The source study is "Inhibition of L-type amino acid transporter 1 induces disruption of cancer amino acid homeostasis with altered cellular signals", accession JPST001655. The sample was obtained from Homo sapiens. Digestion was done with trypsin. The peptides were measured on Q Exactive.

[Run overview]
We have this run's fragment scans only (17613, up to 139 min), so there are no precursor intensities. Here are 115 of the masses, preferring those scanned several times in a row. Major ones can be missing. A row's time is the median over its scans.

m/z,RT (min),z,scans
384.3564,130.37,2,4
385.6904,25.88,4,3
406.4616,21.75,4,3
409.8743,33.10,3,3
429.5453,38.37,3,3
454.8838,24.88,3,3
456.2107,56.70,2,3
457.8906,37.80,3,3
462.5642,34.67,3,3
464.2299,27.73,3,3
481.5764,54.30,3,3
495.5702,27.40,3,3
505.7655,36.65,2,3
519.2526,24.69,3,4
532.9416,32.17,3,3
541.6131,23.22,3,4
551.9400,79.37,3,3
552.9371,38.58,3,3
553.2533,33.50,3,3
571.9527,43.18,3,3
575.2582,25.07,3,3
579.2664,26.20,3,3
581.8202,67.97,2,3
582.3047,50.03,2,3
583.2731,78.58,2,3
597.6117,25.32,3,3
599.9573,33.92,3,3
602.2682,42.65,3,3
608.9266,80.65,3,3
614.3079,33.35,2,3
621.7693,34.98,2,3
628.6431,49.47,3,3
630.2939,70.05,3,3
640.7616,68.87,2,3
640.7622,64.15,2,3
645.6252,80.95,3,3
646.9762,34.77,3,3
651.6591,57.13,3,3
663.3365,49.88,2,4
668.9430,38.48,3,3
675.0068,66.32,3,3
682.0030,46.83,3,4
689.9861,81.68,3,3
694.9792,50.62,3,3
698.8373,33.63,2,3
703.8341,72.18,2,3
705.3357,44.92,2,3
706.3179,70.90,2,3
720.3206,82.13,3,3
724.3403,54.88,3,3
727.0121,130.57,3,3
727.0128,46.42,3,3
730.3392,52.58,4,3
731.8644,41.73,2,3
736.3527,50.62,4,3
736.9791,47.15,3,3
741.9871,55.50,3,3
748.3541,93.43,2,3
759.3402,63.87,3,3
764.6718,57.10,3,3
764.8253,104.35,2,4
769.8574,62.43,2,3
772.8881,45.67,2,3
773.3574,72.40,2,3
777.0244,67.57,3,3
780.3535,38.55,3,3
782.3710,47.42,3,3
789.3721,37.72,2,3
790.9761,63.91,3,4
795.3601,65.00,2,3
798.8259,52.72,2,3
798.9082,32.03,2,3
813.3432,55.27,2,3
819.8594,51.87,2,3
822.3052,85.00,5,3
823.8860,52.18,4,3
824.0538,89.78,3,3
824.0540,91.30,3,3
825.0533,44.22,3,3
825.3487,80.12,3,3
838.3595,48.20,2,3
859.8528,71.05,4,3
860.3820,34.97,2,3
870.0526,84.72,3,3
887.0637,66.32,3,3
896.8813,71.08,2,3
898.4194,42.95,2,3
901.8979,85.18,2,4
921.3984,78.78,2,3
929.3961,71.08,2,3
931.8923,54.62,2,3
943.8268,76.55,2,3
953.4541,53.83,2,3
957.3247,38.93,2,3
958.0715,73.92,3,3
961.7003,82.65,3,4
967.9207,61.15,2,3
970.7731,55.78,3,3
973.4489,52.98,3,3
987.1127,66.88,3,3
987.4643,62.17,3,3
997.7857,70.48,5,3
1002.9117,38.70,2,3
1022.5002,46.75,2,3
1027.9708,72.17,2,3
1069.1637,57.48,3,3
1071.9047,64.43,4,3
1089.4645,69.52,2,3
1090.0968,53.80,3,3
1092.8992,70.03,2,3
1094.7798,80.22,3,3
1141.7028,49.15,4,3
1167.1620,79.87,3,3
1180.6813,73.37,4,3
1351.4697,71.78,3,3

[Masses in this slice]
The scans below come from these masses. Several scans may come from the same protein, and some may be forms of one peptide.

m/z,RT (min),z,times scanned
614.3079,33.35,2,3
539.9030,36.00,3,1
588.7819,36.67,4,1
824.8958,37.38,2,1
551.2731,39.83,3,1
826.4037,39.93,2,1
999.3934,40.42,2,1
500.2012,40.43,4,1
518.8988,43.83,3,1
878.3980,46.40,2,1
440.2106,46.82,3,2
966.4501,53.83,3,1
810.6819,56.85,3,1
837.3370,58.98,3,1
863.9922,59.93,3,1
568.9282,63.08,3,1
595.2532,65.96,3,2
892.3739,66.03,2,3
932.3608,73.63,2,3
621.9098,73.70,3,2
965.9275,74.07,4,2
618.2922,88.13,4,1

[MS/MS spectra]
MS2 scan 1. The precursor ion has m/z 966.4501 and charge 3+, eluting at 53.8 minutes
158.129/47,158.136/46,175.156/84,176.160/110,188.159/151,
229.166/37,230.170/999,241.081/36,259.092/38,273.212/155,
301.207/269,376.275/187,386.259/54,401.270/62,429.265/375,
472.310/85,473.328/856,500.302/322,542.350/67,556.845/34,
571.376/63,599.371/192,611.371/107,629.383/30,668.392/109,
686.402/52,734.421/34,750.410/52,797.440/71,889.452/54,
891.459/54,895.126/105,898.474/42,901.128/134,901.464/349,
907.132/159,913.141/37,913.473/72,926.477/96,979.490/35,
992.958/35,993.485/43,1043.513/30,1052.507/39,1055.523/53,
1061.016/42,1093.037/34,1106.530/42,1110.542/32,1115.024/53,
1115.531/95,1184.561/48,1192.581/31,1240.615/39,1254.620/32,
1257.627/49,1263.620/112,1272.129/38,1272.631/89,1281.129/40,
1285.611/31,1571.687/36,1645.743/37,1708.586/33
Candidates, best first: {"[+229.1629]-AQAVS[+79.9663]EEEEEEEGK[+229.1629]SSS[+79.9663]PK[+229.1629]": "good", "[+229.1629]-AQAVS[+79.9663]EEEEEEEGK[+229.1629]SS[+79.9663]SPK[+229.1629]": "speculative"}
The doubt is over which residue is modified.
Source protein: ATP-dependent RNA helicase DDX24 (DDX24, Q9GZR7)
Assignments (top candidate): 230.170 -> cleaved tag, 241.081 -> internal-EE-H2O, 259.092 -> internal-EE, 273.212 -> a1, 301.207 -> b1, 376.275 -> y1, 401.270 -> a2, 429.265 -> b2, 472.310 -> a3, 473.328 -> y2, 500.302 -> b3, 542.350 -> y3-H3PO4, 571.376 -> a4, 599.371 -> b4, 629.383 -> y4-H3PO4, 668.392 -> b5-H3PO4, 797.440 -> b6-H3PO4, 926.477 -> b7-H3PO4, 992.958 -> y13-H2O²⁺, 993.485 -> b14-H3PO4²⁺, 1055.523 -> b8-H3PO4, 1184.561 -> b9-H3PO4, 1571.687 -> b12-H3PO4

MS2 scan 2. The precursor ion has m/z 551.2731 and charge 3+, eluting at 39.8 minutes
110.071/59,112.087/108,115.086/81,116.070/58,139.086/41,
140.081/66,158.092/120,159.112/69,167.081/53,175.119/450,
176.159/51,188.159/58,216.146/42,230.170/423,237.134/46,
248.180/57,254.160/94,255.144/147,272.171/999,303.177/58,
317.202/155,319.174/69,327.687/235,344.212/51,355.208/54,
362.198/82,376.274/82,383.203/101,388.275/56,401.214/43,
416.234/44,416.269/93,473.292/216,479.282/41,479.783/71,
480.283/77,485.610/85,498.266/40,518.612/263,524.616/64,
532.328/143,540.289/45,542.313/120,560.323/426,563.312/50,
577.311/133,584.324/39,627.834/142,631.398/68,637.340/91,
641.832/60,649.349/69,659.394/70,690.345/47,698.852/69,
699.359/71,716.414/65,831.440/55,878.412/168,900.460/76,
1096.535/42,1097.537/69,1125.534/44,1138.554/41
Candidates, best first: {"[+229.1629]-SVGSVGDS[+79.9663]PREPR": "firm"}
Source protein: Zinc finger CCCH domain-containing protein 3 (ZC3H3, Q8IXZ2)
Assignments: 112.087 -> immonium R-NH3, 158.092 -> y1-NH3, 175.119 -> y1, 230.170 -> cleaved tag, 254.160 -> y2-H2O, 255.144 -> y2-NH3, 272.171 -> y2, 317.202 -> b1, 319.174 -> y5-NH3²⁺, 327.687 -> y5²⁺, 362.198 -> y6-H3PO4²⁺, 383.203 -> y3-H2O, 388.275 -> a2, 401.214 -> y3, 416.269 -> b2, 473.292 -> b3, 518.612 -> parent-H3PO4³⁺, 532.328 -> a4, 540.289 -> y4-NH3, 542.313 -> b4-H2O, 560.323 -> b4, 577.311 -> b10-H3PO4²⁺, 631.398 -> a5, 637.340 -> y5-NH3, 641.832 -> b11-H3PO4²⁺, 659.394 -> b5, 716.414 -> b6, 831.440 -> b7, 900.460 -> b8-H3PO4, 1138.554 -> y11-H3PO4

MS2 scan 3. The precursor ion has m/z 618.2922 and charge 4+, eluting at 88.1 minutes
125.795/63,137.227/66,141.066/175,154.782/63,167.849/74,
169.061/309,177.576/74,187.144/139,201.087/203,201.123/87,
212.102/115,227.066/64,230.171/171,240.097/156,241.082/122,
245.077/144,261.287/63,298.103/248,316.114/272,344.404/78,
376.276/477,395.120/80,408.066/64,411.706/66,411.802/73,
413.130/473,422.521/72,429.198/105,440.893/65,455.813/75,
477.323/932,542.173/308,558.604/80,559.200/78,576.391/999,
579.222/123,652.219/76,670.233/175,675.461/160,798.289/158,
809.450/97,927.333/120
Candidates, best first: {"[+42.0106]-S[+79.9663]GEDEQQEQTIAEDLVVTK[+229.1629]": "firm"}
Source protein: Proliferation-associated protein 2G4 (PA2G4, Q9UQ80)
Assignments: 169.061 -> b2-H3PO4, 201.087 -> internal-AE, 201.123 -> internal-VT, 227.066 -> internal-ED-H2O, 230.171 -> cleaved tag, 245.077 -> internal-ED, 298.103 -> b3-H3PO4, 316.114 -> internal-AED, 376.276 -> y1, 413.130 -> b4-H3PO4, 429.198 -> internal-IAED, 477.323 -> y2, 542.173 -> b5-H3PO4, 576.391 -> y3, 670.233 -> b6-H3PO4, 675.461 -> y4, 798.289 -> b7-H3PO4, 927.333 -> b8-H3PO4

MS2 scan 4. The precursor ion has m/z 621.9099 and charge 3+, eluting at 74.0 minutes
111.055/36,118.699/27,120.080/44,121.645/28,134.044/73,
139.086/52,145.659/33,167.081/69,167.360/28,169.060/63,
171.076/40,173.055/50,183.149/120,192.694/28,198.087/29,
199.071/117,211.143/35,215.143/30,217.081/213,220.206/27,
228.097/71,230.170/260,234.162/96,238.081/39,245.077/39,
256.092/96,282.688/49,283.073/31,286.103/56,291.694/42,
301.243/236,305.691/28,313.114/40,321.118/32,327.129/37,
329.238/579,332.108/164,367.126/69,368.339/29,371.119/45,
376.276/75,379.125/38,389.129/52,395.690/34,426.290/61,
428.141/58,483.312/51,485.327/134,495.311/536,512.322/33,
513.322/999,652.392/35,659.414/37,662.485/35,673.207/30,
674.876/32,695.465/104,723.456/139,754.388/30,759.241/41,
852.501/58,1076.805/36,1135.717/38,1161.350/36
Candidates, best first: {"[+229.1629]-VPSPLEGS[+79.9663]EGDGDT[+79.9663]D": "firm"}
Source protein: Pseudouridylate synthase 1 homolog (PUS1, Q9Y606)
Assignments: 134.044 -> y1, 173.055 -> internal-GD, 183.149 -> internal-PL-CO, 211.143 -> internal-PL, 217.081 -> y2-H3PO4, 230.170 -> cleaved tag, 301.243 -> a1, 329.238 -> b1, 332.108 -> y3-H3PO4, 389.129 -> y4-H3PO4, 426.290 -> b2, 485.327 -> a3, 495.311 -> b3-H2O, 513.322 -> b3, 695.465 -> a5, 723.456 -> b5, 852.501 -> b6

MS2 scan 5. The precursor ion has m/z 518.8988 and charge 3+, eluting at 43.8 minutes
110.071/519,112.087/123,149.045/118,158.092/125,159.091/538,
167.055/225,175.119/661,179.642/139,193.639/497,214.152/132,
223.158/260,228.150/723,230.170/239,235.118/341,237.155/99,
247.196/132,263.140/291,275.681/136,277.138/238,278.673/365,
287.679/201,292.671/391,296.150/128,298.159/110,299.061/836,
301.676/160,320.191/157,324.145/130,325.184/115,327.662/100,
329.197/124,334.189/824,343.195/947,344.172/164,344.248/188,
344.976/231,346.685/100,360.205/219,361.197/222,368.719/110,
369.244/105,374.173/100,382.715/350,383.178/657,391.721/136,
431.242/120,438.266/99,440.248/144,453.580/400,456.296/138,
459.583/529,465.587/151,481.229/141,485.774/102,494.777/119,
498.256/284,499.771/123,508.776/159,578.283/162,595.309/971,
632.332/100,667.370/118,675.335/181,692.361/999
Candidates, best first: {"[+229.1629]-RS[+79.9663]ET[+79.9663]PPHWR": "firm"}
Source protein: Peptidyl-prolyl cis-trans isomerase G (PPIG, Q13427)
Assignments: 110.071 -> immonium H, 112.087 -> immonium R-NH3, 158.092 -> y1-NH3, 159.091 -> immonium W, 175.119 -> y1, 193.639 -> b1²⁺, 228.150 -> b2-H3PO4²⁺, 230.170 -> cleaved tag, 235.118 -> internal-PH, 277.138 -> b2²⁺, 292.671 -> b3-H3PO4²⁺, 296.150 -> internal-HW-CO, 298.159 -> y4²⁺, 324.145 -> internal-HW, 344.172 -> y2-NH3, 346.685 -> y5²⁺, 361.197 -> y2, 383.178 -> b4-H3PO4²⁺, 481.229 -> y3-NH3, 498.256 -> y3, 578.283 -> y4-NH3, 595.309 -> y4, 675.335 -> y5-NH3, 692.361 -> y5

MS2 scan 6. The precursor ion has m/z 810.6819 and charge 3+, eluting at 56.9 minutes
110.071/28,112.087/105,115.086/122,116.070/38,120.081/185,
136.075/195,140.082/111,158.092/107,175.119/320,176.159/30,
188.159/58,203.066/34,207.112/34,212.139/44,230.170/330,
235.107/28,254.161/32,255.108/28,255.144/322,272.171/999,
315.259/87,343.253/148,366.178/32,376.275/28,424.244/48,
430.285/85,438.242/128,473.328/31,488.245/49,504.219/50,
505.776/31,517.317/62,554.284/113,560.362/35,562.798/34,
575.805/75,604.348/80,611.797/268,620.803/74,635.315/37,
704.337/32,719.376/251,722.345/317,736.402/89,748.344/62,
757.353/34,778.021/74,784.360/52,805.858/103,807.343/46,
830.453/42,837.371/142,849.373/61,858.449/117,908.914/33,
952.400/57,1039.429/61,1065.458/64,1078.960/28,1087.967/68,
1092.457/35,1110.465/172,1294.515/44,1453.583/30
Candidates, best first: {"[+229.1629]-LSSSDRYS[+79.9663]DASDDSFSEPR": "firm"}
Source protein: CTP synthase 2 (CTPS2, Q9NRF8)
Assignments: 112.087 -> immonium R-NH3, 120.081 -> immonium F, 136.075 -> immonium Y, 158.092 -> y1-NH3, 175.119 -> y1, 203.066 -> internal-SD, 207.112 -> internal-SF-CO, 230.170 -> cleaved tag, 235.107 -> internal-SF, 254.161 -> y2-H2O, 255.144 -> y2-NH3, 272.171 -> y2, 315.259 -> a1, 343.253 -> b1, 430.285 -> b2, 438.242 -> b6²⁺, 488.245 -> y4, 517.317 -> b3, 554.284 -> b8-H3PO4²⁺, 604.348 -> b4, 611.797 -> b9-H3PO4²⁺, 635.315 -> y5, 704.337 -> y6-H2O, 719.376 -> b5, 722.345 -> y6, 748.344 -> b12-H3PO4²⁺, 778.021 -> parent-H3PO4³⁺, 805.858 -> b13-H3PO4²⁺, 807.343 -> y14-H3PO4²⁺, 837.371 -> y7, 849.373 -> b14-H3PO4²⁺, 858.449 -> b6-NH3, 952.400 -> y8, 1039.429 -> y9, 1092.457 -> y10-H2O, 1110.465 -> y10, 1294.515 -> y12-H3PO4

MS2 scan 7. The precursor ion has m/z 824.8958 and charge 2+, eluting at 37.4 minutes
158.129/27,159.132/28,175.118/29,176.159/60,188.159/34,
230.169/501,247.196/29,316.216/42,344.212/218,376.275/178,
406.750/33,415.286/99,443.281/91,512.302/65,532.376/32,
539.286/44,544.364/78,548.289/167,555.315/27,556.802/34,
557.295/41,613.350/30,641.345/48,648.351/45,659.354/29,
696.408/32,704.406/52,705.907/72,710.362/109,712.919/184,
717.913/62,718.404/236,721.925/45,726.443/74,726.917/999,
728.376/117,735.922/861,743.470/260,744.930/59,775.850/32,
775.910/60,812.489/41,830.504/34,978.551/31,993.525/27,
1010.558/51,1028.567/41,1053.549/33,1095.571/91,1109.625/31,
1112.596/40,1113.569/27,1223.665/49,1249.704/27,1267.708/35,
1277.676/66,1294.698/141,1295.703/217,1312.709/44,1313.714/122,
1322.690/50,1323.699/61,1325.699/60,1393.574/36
Candidates, best first: {"[+229.1629]-NVS[+79.9663]ES[+79.9663]PNRK[+229.1629]": "firm"}
Source protein: Peptidyl-prolyl cis-trans isomerase G (PPIG, Q13427)
Assignments: 230.169 -> cleaved tag, 316.216 -> a1, 344.212 -> b1, 376.275 -> y1, 406.750 -> y5-H3PO4²⁺, 415.286 -> a2, 443.281 -> b2, 512.302 -> b3-H3PO4, 532.376 -> y2, 641.345 -> b4-H3PO4, 726.443 -> y4-NH3, 743.470 -> y4, 775.910 -> parent-H3PO4²⁺, 812.489 -> y5-H3PO4

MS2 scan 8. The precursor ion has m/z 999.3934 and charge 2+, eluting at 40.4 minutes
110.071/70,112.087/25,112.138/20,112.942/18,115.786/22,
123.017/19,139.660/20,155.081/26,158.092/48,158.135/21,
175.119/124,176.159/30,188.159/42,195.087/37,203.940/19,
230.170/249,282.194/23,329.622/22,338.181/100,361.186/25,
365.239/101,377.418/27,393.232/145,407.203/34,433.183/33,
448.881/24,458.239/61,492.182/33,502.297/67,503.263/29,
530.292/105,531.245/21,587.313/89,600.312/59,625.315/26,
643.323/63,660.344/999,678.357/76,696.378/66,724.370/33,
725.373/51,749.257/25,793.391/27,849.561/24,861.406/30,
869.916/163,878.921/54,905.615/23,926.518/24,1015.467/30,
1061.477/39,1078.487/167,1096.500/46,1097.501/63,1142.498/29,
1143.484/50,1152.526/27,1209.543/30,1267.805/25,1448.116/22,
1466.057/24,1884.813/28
Candidates, best first: {"[+229.1629]-YHGHS[+79.9663]M[+15.9949]SDPGVS[+79.9663]YR": "fair", "[+229.1629]-YHGHSM[+15.9949]S[+79.9663]DPGVS[+79.9663]YR": "speculative"}
The doubt is over which residue is modified.
Source protein: Pyruvate dehydrogenase E1 component subunit alpha, somatic form, mitochondrial (PDHA1, P08559) (or a close relative)
Assignments (top candidate): 110.071 -> immonium H, 112.087 -> immonium R-NH3, 155.081 -> internal-PG, 158.092 -> y1-NH3, 175.119 -> y1, 195.087 -> internal-HG, 230.170 -> cleaved tag, 338.181 -> y2, 365.239 -> a1, 393.232 -> b1, 407.203 -> y3-H3PO4, 502.297 -> a2, 530.292 -> b2, 587.313 -> b3, 660.344 -> y6-H3PO4, 696.378 -> a4, 724.370 -> b4, 793.391 -> b5-H3PO4

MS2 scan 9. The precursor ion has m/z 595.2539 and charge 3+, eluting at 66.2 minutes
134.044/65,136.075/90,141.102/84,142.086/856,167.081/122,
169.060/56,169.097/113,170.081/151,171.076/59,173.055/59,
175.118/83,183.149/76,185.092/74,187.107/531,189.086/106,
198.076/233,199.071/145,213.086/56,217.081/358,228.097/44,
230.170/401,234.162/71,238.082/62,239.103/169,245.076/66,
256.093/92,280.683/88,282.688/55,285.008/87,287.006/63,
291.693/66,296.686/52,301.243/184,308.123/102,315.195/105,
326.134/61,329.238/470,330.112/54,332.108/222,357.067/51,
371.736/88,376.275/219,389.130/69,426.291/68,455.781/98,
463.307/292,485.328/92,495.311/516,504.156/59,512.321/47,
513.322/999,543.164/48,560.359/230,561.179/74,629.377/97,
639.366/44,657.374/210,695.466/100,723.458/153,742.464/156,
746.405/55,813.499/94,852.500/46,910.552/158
Compared with scan 4, the neutral mass is about 79.97 Da lighter. The peaks in common include that scan's b1, b2, b3, b5, b6 and y1.
Candidates, best first: {"[+229.1629]-VPSPLEGSEGDGDT[+79.9663]D": "good"}
Source protein: Pseudouridylate synthase 1 homolog (PUS1, Q9Y606)
Assignments: 134.044 -> y1, 217.081 -> y2-H3PO4, 230.170 -> cleaved tag, 301.243 -> a1, 329.238 -> b1, 332.108 -> y3-H3PO4, 389.130 -> y4-H3PO4, 426.291 -> b2, 485.328 -> a3, 495.311 -> b3-H2O, 504.156 -> y5-H3PO4, 513.322 -> b3, 561.179 -> y6-H3PO4, 695.466 -> a5, 723.458 -> b5, 852.500 -> b6

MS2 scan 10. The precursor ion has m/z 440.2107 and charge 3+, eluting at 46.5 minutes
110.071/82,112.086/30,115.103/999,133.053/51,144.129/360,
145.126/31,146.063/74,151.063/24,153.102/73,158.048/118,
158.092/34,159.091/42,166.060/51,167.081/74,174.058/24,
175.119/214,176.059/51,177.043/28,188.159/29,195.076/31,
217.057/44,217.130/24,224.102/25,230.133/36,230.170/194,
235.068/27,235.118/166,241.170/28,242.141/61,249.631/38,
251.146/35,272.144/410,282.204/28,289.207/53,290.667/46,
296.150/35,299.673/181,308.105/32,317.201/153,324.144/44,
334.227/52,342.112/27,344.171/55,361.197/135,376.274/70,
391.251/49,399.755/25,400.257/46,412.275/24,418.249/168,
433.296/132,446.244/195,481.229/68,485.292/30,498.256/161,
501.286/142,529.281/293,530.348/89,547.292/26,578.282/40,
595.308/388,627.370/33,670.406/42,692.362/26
Against scan 5, the neutral mass is about 236.06 Da lighter. Shared peaks include scan 5's y1, y2, y3, y4 and y5.
Candidates, best first: {"[+229.1629]-SET[+79.9663]PPHWR": "firm"}
Source protein: Peptidyl-prolyl cis-trans isomerase G (PPIG, Q13427)
Assignments: 110.071 -> immonium H, 112.086 -> immonium R-NH3, 158.092 -> y1-NH3, 159.091 -> immonium W, 175.119 -> y1, 230.170 -> cleaved tag, 249.631 -> y3²⁺, 289.207 -> a1, 317.201 -> b1, 344.171 -> y2-NH3, 361.197 -> y2, 418.249 -> a2, 446.244 -> b2, 481.229 -> y3-NH3, 498.256 -> y3, 529.281 -> b3-H3PO4, 578.282 -> y4-NH3, 595.308 -> y4, 692.362 -> y5

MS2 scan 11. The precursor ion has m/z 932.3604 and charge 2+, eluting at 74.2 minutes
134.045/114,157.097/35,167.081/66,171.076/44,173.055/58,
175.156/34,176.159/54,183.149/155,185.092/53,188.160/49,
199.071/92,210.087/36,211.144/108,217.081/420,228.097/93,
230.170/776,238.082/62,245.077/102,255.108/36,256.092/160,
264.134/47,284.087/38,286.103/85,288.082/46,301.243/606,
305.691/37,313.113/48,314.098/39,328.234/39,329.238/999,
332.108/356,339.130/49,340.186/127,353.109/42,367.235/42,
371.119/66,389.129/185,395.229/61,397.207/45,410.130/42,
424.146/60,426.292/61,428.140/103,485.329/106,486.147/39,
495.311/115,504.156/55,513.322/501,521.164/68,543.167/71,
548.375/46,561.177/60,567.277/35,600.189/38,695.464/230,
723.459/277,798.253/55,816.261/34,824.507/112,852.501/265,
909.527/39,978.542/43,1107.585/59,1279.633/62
Same neutral mass as scan 4, in a different charge state and at about the same time. The peaks in common include scan 4's b1, b2, b3, b5, b6 and y1.
Candidates, best first: {"[+229.1629]-VPSPLEGS[+79.9663]EGDGDT[+79.9663]D": "firm"}
Source protein: Pseudouridylate synthase 1 homolog (PUS1, Q9Y606)
Assignments: 134.045 -> y1, 157.097 -> internal-PS-CO, 167.081 -> internal-PS-H2O, 173.055 -> internal-GD, 183.149 -> internal-PL-CO, 185.092 -> internal-PS, 211.144 -> internal-PL, 217.081 -> y2-H3PO4, 230.170 -> cleaved tag, 288.082 -> internal-DGD, 301.243 -> a1, 329.238 -> b1, 332.108 -> y3-H3PO4, 340.186 -> internal-PLE, 389.129 -> y4-H3PO4, 395.229 -> internal-PSPL, 397.207 -> internal-PLEG, 426.292 -> b2, 485.329 -> a3, 495.311 -> b3-H2O, 504.156 -> y5-H3PO4, 513.322 -> b3, 561.177 -> y6-H3PO4, 695.464 -> a5, 723.459 -> b5, 824.507 -> a6, 852.501 -> b6, 909.527 -> b7, 978.542 -> b8-H3PO4, 1107.585 -> b9-H3PO4, 1279.633 -> b11-H3PO4

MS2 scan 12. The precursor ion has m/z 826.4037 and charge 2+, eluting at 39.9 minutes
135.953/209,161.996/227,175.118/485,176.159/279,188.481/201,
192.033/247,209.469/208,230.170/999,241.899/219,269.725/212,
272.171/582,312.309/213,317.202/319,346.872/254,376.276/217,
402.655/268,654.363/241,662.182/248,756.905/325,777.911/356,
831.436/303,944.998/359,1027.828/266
Same neutral mass as scan 2, at another charge and at about the same time. Shared peaks include that scan's b1, b7, y1 and y2.
Candidates, best first: {"[+229.1629]-SVGSVGDS[+79.9663]PREPR": "good"}
Source protein: Zinc finger CCCH domain-containing protein 3 (ZC3H3, Q8IXZ2)
Assignments: 175.118 -> y1, 230.170 -> cleaved tag, 272.171 -> y2, 317.202 -> b1, 654.363 -> y5, 831.436 -> b7

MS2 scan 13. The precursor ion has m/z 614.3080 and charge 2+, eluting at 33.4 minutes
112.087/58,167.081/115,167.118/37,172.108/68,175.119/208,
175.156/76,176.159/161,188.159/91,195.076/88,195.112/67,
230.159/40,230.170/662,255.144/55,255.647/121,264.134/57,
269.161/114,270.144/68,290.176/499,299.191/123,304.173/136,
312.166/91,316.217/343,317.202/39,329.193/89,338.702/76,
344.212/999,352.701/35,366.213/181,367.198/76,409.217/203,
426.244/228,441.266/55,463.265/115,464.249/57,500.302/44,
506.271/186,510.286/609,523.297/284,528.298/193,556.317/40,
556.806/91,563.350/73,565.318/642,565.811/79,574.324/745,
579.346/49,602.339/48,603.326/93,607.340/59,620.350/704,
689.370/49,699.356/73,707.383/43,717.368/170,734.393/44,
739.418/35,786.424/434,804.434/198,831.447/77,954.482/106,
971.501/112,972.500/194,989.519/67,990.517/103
Candidates, best first: {"[+229.1629]-NPS[+79.9663]PPPPGR": "firm"}
Source protein: Protein SAAL1 (SAAL1, Q96ER3)
Assignments: 112.087 -> immonium R-NH3, 167.118 -> internal-PP-CO, 175.119 -> y1, 195.112 -> internal-PP, 230.170 -> cleaved tag, 312.166 -> y3-NH3, 316.217 -> a1, 329.193 -> y3, 344.212 -> b1, 409.217 -> y4-NH3, 426.244 -> y4, 441.266 -> b2, 506.271 -> y5-NH3, 510.286 -> b3-H3PO4, 523.297 -> y5, 565.318 -> parent-H3PO4²⁺, 603.326 -> y6-NH3, 607.340 -> b4-H3PO4, 620.350 -> y6, 689.370 -> y7-H3PO4, 786.424 -> y8-H3PO4

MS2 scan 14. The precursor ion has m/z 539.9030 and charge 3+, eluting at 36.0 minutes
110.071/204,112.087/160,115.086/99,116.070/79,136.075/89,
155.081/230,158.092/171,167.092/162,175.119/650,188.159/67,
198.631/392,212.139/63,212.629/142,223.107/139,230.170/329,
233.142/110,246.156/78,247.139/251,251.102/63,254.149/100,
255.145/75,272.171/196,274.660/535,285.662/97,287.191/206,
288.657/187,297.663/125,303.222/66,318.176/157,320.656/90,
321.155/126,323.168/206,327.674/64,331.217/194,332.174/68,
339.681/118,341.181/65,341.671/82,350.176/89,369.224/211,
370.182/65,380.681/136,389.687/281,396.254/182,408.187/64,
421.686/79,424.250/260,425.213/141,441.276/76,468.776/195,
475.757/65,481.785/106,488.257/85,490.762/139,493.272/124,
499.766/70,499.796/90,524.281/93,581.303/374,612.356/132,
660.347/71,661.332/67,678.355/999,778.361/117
Candidates, best first: {"[+229.1629]-GHS[+79.9663]M[+15.9949]SDPGVSYR": "firm"}
Source protein: Pyruvate dehydrogenase E1 component subunit alpha, somatic form, mitochondrial (PDHA1, P08559) (or a close relative)
Assignments: 110.071 -> immonium H, 112.087 -> immonium R-NH3, 136.075 -> immonium Y, 155.081 -> internal-PG, 158.092 -> y1-NH3, 175.119 -> y1, 212.629 -> b2²⁺, 223.107 -> internal-SY-CO, 230.170 -> cleaved tag, 247.139 -> b3-H3PO4²⁺, 251.102 -> internal-SY, 254.149 -> internal-PGV, 287.191 -> b1, 320.656 -> b4-H3PO4²⁺, 321.155 -> y2-NH3, 339.681 -> y6²⁺, 341.181 -> internal-PGVS, 396.254 -> a2, 408.187 -> y3-NH3, 421.686 -> b6-H3PO4²⁺, 424.250 -> b2, 425.213 -> y3, 493.272 -> b3-H3PO4, 524.281 -> y4, 581.303 -> y5, 660.347 -> y6-H2O, 661.332 -> y6-NH3, 678.355 -> y6

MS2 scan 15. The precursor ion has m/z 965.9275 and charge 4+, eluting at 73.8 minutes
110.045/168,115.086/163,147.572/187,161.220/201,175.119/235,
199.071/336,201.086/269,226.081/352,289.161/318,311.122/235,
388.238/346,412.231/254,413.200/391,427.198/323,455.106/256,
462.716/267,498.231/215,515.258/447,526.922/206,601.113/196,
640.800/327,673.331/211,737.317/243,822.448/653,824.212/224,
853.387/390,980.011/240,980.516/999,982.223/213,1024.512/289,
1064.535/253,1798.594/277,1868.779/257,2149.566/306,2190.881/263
Candidates, best first: none found

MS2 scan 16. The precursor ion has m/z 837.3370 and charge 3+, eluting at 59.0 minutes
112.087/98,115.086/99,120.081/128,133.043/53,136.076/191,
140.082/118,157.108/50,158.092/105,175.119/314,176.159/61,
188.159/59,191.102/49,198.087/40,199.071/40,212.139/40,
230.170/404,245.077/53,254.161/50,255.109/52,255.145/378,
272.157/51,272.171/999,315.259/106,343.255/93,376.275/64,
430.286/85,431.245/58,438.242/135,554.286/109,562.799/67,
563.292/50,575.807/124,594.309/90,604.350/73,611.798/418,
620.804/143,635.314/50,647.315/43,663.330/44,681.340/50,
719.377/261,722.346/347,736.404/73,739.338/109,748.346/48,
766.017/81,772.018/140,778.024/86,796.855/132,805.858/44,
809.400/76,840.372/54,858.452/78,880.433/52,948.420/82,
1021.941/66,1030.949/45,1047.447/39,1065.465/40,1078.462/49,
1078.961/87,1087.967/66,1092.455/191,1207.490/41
Relative to scan 6, the neutral mass is about 79.97 Da heavier. The peaks in common include scan 6's b2, b4, b5, b6²⁺, y1, y2, y5 and y6.
Candidates, best first: {"[+229.1629]-LSSSDRYS[+79.9663]DAS[+79.9663]DDSFSEPR": "fair", "[+229.1629]-LSSSDRYS[+79.9663]DASDDS[+79.9663]FSEPR": "speculative"}
The doubt is over which residue is modified.
Source protein: CTP synthase 2 (CTPS2, Q9NRF8)
Assignments (top candidate): 112.087 -> immonium R-NH3, 120.081 -> immonium F, 136.076 -> immonium Y, 157.108 -> y1-H2O, 158.092 -> y1-NH3, 175.119 -> y1, 230.170 -> cleaved tag, 254.161 -> y2-H2O, 255.145 -> y2-NH3, 272.171 -> y2, 315.259 -> a1, 343.255 -> b1, 430.286 -> b2, 438.242 -> b6²⁺, 554.286 -> b8-H3PO4²⁺, 604.350 -> b4, 611.798 -> b9-H3PO4²⁺, 635.314 -> y5, 647.315 -> b10-H3PO4²⁺, 719.377 -> b5, 722.346 -> y6, 858.452 -> b6-NH3, 1092.455 -> y10-H3PO4, 1207.490 -> y11-H3PO4

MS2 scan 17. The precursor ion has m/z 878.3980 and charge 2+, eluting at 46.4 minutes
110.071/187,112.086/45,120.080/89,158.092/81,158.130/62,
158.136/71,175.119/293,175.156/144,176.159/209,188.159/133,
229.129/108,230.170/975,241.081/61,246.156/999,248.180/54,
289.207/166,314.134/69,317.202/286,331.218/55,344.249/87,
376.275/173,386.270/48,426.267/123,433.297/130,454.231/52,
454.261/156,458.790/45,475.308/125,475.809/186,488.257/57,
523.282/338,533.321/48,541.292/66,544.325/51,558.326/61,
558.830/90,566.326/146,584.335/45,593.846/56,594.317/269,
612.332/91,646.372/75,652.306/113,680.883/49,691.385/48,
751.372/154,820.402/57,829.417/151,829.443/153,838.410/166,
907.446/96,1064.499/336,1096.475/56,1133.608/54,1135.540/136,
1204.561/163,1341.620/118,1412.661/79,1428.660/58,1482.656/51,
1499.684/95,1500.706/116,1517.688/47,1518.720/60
Candidates, best first: {"[+229.1629]-SHS[+79.9663]APSEVGFSDAR": "good", "[+229.1629]-SHSAPS[+79.9663]EVGFSDAR": "speculative"}
The doubt is over which residue is modified.
Source protein: Leucine zipper protein 1 (LUZP1, Q86V48)
Assignments (top candidate): 110.071 -> immonium H, 112.086 -> immonium R-NH3, 120.080 -> immonium F, 158.092 -> y1-NH3, 175.119 -> y1, 229.129 -> y2-NH3, 230.170 -> cleaved tag, 246.156 -> y2, 289.207 -> a1, 314.134 -> internal-PSE, 317.202 -> b1, 426.267 -> a2, 454.231 -> b7-H3PO4²⁺, 454.261 -> b2, 523.282 -> b3-H3PO4, 594.317 -> b4-H3PO4, 652.306 -> y6, 751.372 -> y7, 829.417 -> parent-H3PO4²⁺, 907.446 -> b7-H3PO4, 1064.499 -> y10, 1135.540 -> y11, 1204.561 -> y12-H3PO4, 1341.620 -> y13-H3PO4, 1412.661 -> b12-H3PO4

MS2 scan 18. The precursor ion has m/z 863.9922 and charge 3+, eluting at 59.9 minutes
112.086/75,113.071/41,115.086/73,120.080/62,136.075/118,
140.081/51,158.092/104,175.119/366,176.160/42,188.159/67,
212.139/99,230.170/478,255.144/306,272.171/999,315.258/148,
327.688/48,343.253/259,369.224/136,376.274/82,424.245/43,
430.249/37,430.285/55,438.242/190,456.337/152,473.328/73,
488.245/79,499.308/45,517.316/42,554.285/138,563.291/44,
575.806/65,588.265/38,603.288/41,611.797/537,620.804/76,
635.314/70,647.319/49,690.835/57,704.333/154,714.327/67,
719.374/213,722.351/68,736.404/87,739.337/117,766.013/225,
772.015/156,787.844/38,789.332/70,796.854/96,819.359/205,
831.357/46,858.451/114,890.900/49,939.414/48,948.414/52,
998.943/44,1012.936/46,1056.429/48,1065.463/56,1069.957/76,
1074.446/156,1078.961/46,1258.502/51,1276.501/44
Against scan 6, the neutral mass is about 159.93 Da heavier. Shared peaks include that scan's b2, b3, b5, b6²⁺, y1, y2, y4 and y5.
Candidates, best first: {"[+229.1629]-LSSSDRYS[+79.9663]DAS[+79.9663]DDS[+79.9663]FSEPR": "firm"}
Source protein: CTP synthase 2 (CTPS2, Q9NRF8)
Assignments: 112.086 -> immonium R-NH3, 120.080 -> immonium F, 136.075 -> immonium Y, 158.092 -> y1-NH3, 175.119 -> y1, 230.170 -> cleaved tag, 255.144 -> y2-NH3, 272.171 -> y2, 315.258 -> a1, 343.253 -> b1, 430.285 -> b2, 438.242 -> b6²⁺, 488.245 -> y4, 499.308 -> b3-H2O, 517.316 -> b3, 554.285 -> b8-H3PO4²⁺, 611.797 -> b9-H3PO4²⁺, 635.314 -> y5, 647.319 -> b10-H3PO4²⁺, 704.333 -> y6-H3PO4, 719.374 -> b5, 819.359 -> y7-H3PO4, 858.451 -> b6-NH3

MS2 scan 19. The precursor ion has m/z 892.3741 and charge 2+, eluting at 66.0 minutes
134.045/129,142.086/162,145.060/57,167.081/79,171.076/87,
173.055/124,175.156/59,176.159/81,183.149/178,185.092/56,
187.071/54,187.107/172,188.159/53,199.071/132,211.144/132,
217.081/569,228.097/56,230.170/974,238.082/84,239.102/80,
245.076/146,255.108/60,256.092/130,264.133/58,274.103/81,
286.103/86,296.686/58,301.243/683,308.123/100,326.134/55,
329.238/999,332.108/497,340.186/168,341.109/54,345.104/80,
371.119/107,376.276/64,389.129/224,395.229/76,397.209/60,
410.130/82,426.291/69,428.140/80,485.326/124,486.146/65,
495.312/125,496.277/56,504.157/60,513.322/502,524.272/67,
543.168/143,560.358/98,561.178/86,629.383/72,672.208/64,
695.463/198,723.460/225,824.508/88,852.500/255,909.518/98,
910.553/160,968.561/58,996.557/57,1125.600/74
Same neutral mass as scan 9, in a different charge state and at about the same time. The peaks in common include that scan's b1, b2, b3, b5, b6 and y1.
Candidates, best first: {"[+229.1629]-VPSPLEGSEGDGDT[+79.9663]D": "firm"}
Source protein: Pseudouridylate synthase 1 homolog (PUS1, Q9Y606)
Assignments: 134.045 -> y1, 145.060 -> internal-GS, 167.081 -> internal-PS-H2O, 173.055 -> internal-GD, 183.149 -> internal-PL-CO, 185.092 -> internal-PS, 187.071 -> internal-EG, 211.144 -> internal-PL, 217.081 -> y2-H3PO4, 230.170 -> cleaved tag, 256.092 -> internal-EGS-H2O, 274.103 -> internal-EGS, 301.243 -> a1, 329.238 -> b1, 332.108 -> y3-H3PO4, 340.186 -> internal-PLE, 345.104 -> internal-GDGD, 389.129 -> y4-H3PO4, 395.229 -> internal-PSPL, 397.209 -> internal-PLEG, 426.291 -> b2, 485.326 -> a3, 495.312 -> b3-H2O, 504.157 -> y5-H3PO4, 513.322 -> b3, 524.272 -> internal-PSPLE, 561.178 -> y6-H3PO4, 695.463 -> a5, 723.460 -> b5, 824.508 -> a6, 852.500 -> b6, 909.518 -> b7, 968.561 -> a8, 996.557 -> b8, 1125.600 -> b9

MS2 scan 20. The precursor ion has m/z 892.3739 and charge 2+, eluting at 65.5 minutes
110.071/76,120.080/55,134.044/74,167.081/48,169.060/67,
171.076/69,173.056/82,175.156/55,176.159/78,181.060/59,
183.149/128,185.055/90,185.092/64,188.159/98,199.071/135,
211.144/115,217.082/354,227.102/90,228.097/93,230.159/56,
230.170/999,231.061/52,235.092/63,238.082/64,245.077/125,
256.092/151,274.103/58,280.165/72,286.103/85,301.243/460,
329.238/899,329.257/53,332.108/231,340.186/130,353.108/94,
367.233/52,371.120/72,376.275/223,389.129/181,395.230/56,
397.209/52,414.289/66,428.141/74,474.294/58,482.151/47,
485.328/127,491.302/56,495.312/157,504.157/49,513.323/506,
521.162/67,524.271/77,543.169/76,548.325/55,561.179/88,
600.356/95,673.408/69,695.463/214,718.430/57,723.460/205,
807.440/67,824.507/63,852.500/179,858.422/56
Same precursor as scan 19. Recurring here: that scan's b1, b3, b5, b6 and y1.
Candidates, best first: {"[+229.1629]-VPSPLEGSEGDGDT[+79.9663]D": "good", "[+229.1629]-VPSPLEGS[+79.9663]EGDGDTD": "speculative"}
The doubt is over which residue is modified.
Source protein: Pseudouridylate synthase 1 homolog (PUS1, Q9Y606)
Assignments (top candidate): 134.044 -> y1, 167.081 -> internal-PS-H2O, 173.056 -> internal-GD, 183.149 -> internal-PL-CO, 185.092 -> internal-PS, 211.144 -> internal-PL, 217.082 -> y2-H3PO4, 230.170 -> cleaved tag, 256.092 -> internal-EGS-H2O, 274.103 -> internal-EGS, 301.243 -> a1, 329.238 -> b1, 332.108 -> y3-H3PO4, 340.186 -> internal-PLE, 389.129 -> y4-H3PO4, 395.230 -> internal-PSPL, 397.209 -> internal-PLEG, 485.328 -> a3, 495.312 -> b3-H2O, 504.157 -> y5-H3PO4, 513.323 -> b3, 524.271 -> internal-PSPLE, 561.179 -> y6-H3PO4, 695.463 -> a5, 723.460 -> b5, 824.507 -> a6, 852.500 -> b6

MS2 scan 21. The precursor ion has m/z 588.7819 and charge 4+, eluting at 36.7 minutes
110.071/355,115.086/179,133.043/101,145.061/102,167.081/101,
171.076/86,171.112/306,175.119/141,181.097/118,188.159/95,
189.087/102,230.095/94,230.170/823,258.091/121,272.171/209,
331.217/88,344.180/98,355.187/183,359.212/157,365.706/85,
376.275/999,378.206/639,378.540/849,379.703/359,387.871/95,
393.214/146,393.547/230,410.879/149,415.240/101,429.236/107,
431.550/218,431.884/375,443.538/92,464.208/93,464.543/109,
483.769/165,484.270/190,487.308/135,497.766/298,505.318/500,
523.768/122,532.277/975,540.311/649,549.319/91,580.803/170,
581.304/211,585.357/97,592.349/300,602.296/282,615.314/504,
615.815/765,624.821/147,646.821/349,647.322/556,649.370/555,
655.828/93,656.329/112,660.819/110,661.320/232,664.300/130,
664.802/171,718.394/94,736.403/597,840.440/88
Candidates, best first: {"[+229.1629]-EQDRVHS[+79.9663]PC[+57.0215]PTSGSEK[+229.1629]": "firm"}
Source protein: RNA-binding region-containing protein 3 (RNPC3, Q96LT9)
Assignments: 110.071 -> immonium H, 133.043 -> immonium C(cam), 230.170 -> cleaved tag, 331.217 -> a1, 359.212 -> b1, 376.275 -> y1, 379.703 -> b4²⁺, 429.236 -> b5²⁺, 487.308 -> y2-H2O, 497.766 -> b6²⁺, 505.318 -> y2, 532.277 -> b7-H3PO4²⁺, 580.803 -> b8-H3PO4²⁺, 581.304 -> b8-H3PO4²⁺+i, 592.349 -> y3, 602.296 -> b3, 649.370 -> y4, 660.819 -> b9-H3PO4²⁺, 718.394 -> y5-H2O, 736.403 -> y5, 840.440 -> b5-NH3

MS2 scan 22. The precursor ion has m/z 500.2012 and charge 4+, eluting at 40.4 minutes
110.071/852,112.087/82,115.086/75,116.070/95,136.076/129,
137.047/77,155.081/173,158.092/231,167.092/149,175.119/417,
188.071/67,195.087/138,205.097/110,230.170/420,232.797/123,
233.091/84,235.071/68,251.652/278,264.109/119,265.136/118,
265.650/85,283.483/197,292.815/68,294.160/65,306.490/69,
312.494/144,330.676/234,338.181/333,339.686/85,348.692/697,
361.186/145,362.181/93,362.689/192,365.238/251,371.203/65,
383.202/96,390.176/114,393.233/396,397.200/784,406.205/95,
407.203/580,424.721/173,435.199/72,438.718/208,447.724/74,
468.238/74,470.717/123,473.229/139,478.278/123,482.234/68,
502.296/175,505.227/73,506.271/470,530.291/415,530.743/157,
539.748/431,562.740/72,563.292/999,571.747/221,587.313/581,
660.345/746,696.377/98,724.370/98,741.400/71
Candidates, best first: {"[+229.1629]-YHGHS[+79.9663]M[+15.9949]SDPGVS[+79.9663]YR": "good", "[+229.1629]-YHGHSM[+15.9949]S[+79.9663]DPGVS[+79.9663]YR": "speculative"}
The doubt is over which residue is modified.
Source protein: Pyruvate dehydrogenase E1 component subunit alpha, somatic form, mitochondrial (PDHA1, P08559) (or a close relative)
Assignments (top candidate): 110.071 -> immonium H, 112.087 -> immonium R-NH3, 136.076 -> immonium Y, 155.081 -> internal-PG, 158.092 -> y1-NH3, 167.092 -> internal-HG-CO, 175.119 -> y1, 195.087 -> internal-HG, 230.170 -> cleaved tag, 265.650 -> b2²⁺, 294.160 -> b3²⁺, 330.676 -> y6-H3PO4²⁺, 338.181 -> y2, 362.689 -> b4²⁺, 365.238 -> a1, 393.233 -> b1, 397.200 -> b5-H3PO4²⁺, 407.203 -> y3-H3PO4, 470.717 -> b6-H3PO4²⁺, 502.296 -> a2, 505.227 -> y9-H3PO4²⁺, 506.271 -> y4-H3PO4, 530.291 -> b2, 563.292 -> y5-H3PO4, 571.747 -> b8-H3PO4²⁺, 587.313 -> b3, 660.345 -> y6-H3PO4, 696.377 -> a4, 724.370 -> b4

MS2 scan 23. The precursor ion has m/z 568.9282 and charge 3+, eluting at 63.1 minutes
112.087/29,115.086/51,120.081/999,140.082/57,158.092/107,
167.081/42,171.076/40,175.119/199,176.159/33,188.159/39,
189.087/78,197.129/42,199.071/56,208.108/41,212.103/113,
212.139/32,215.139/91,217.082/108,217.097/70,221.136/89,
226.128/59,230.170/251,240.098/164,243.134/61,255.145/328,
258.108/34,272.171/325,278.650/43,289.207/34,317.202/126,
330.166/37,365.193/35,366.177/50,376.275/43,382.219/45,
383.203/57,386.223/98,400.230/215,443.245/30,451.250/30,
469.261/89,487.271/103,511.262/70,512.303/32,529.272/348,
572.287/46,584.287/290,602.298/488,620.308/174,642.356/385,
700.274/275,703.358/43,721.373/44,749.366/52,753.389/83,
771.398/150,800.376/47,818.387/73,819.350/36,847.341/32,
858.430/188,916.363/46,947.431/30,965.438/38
Candidates, best first: {"[+229.1629]-SS[+79.9663]TDFSELEQPR": "fair", "[+229.1629]-SST[+79.9663]DFSELEQPR": "speculative"}
The doubt is over which residue is modified.
Source protein: Leucine zipper protein 1 (LUZP1, Q86V48)
Assignments (top candidate): 112.087 -> immonium R-NH3, 120.081 -> immonium F, 158.092 -> y1-NH3, 175.119 -> y1, 189.087 -> internal-TD-CO, 199.071 -> internal-TD-H2O, 215.139 -> internal-EL-CO, 217.082 -> internal-TD, 230.170 -> cleaved tag, 240.098 -> internal-EQ-H2O, 243.134 -> internal-EL, 255.145 -> y2-NH3, 258.108 -> internal-EQ, 272.171 -> y2, 289.207 -> a1, 317.202 -> b1, 330.166 -> internal-SEL, 382.219 -> y3-H2O, 383.203 -> y3-NH3, 386.223 -> b2-H3PO4, 400.230 -> y3, 487.271 -> b3-H3PO4, 511.262 -> y4-H2O, 529.272 -> y4, 602.298 -> b4-H3PO4, 642.356 -> y5, 700.274 -> b4, 749.366 -> b5-H3PO4, 753.389 -> y6-H2O, 771.398 -> y6, 819.350 -> a5, 847.341 -> b5, 858.430 -> y7, 916.363 -> b6-H2O, 965.438 -> b7-H3PO4

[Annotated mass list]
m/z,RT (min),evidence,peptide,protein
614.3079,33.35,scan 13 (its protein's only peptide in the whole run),[+229.1629]-NPS[+79.9663]PPPPGR,SAAL1 (rests on one peptide)
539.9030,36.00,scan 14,[+229.1629]-GHS[+79.9663]M[+15.9949]SDPGVSYR,PDHA1 (or a close relative)
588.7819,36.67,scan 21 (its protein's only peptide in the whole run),[+229.1629]-EQDRVHS[+79.9663]PC[+57.0215]PTSGSEK[+229.1629],RNPC3 (rests on one peptide)
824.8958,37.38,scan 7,[+229.1629]-NVS[+79.9663]ES[+79.9663]PNRK[+229.1629],PPIG
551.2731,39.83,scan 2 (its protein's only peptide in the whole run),[+229.1629]-SVGSVGDS[+79.9663]PREPR,ZC3H3 (rests on one peptide)
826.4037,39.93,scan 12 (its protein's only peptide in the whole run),[+229.1629]-SVGSVGDS[+79.9663]PREPR,ZC3H3 (rests on one peptide)
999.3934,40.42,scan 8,[+229.1629]-YHGHS[+79.9663]M[+15.9949]SDPGVS[+79.9663]YR (site uncertain),PDHA1 (or a close relative)
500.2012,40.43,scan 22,[+229.1629]-YHGHS[+79.9663]M[+15.9949]SDPGVS[+79.9663]YR (site uncertain),PDHA1 (or a close relative)
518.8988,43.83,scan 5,[+229.1629]-RS[+79.9663]ET[+79.9663]PPHWR,PPIG
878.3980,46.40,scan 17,[+229.1629]-SHS[+79.9663]APSEVGFSDAR (site uncertain),LUZP1
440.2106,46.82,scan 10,[+229.1629]-SET[+79.9663]PPHWR,PPIG
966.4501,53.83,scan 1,[+229.1629]-AQAVS[+79.9663]EEEEEEEGK[+229.1629]SSS[+79.9663]PK[+229.1629] (site uncertain),DDX24
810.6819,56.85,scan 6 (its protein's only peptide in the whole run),[+229.1629]-LSSSDRYS[+79.9663]DASDDSFSEPR,CTPS2 (rests on one peptide)
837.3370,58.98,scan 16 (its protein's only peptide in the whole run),[+229.1629]-LSSSDRYS[+79.9663]DAS[+79.9663]DDSFSEPR (site uncertain),CTPS2 (rests on one peptide)
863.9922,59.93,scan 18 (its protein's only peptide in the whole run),[+229.1629]-LSSSDRYS[+79.9663]DAS[+79.9663]DDS[+79.9663]FSEPR,CTPS2 (rests on one peptide)
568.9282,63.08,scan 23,[+229.1629]-SS[+79.9663]TDFSELEQPR (site uncertain),LUZP1
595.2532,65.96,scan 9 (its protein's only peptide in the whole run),[+229.1629]-VPSPLEGSEGDGDT[+79.9663]D,PUS1 (rests on one peptide)
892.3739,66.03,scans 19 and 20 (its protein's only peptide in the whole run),[+229.1629]-VPSPLEGSEGDGDT[+79.9663]D,PUS1 (rests on one peptide)
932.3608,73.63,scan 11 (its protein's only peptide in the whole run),[+229.1629]-VPSPLEGS[+79.9663]EGDGDT[+79.9663]D,PUS1 (rests on one peptide)
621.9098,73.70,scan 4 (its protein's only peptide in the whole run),[+229.1629]-VPSPLEGS[+79.9663]EGDGDT[+79.9663]D,PUS1 (rests on one peptide)
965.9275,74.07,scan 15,unlabelled,-
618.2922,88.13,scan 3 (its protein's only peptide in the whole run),[+42.0106]-S[+79.9663]GEDEQQEQTIAEDLVVTK[+229.1629],PA2G4 (rests on one peptide)

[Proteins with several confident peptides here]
- Scans 5, 7 and 10: 3 peptides of Peptidyl-prolyl cis-trans isomerase G (PPIG, Q13427). These scans cover residues 355-363 and 411-419 of its 754 residues.
- Scans 8, 14 and 22: 2 peptides of Pyruvate dehydrogenase E1 component subunit alpha, somatic form, mitochondrial (PDHA1, P08559). These scans cover residues 289-302 of its 390 residues. Each could also come from a close relative.
- Scans 17 and 23: 2 peptides of Leucine zipper protein 1 (LUZP1, Q86V48). These scans cover residues 903-916 and 956-967 of its 1076 residues.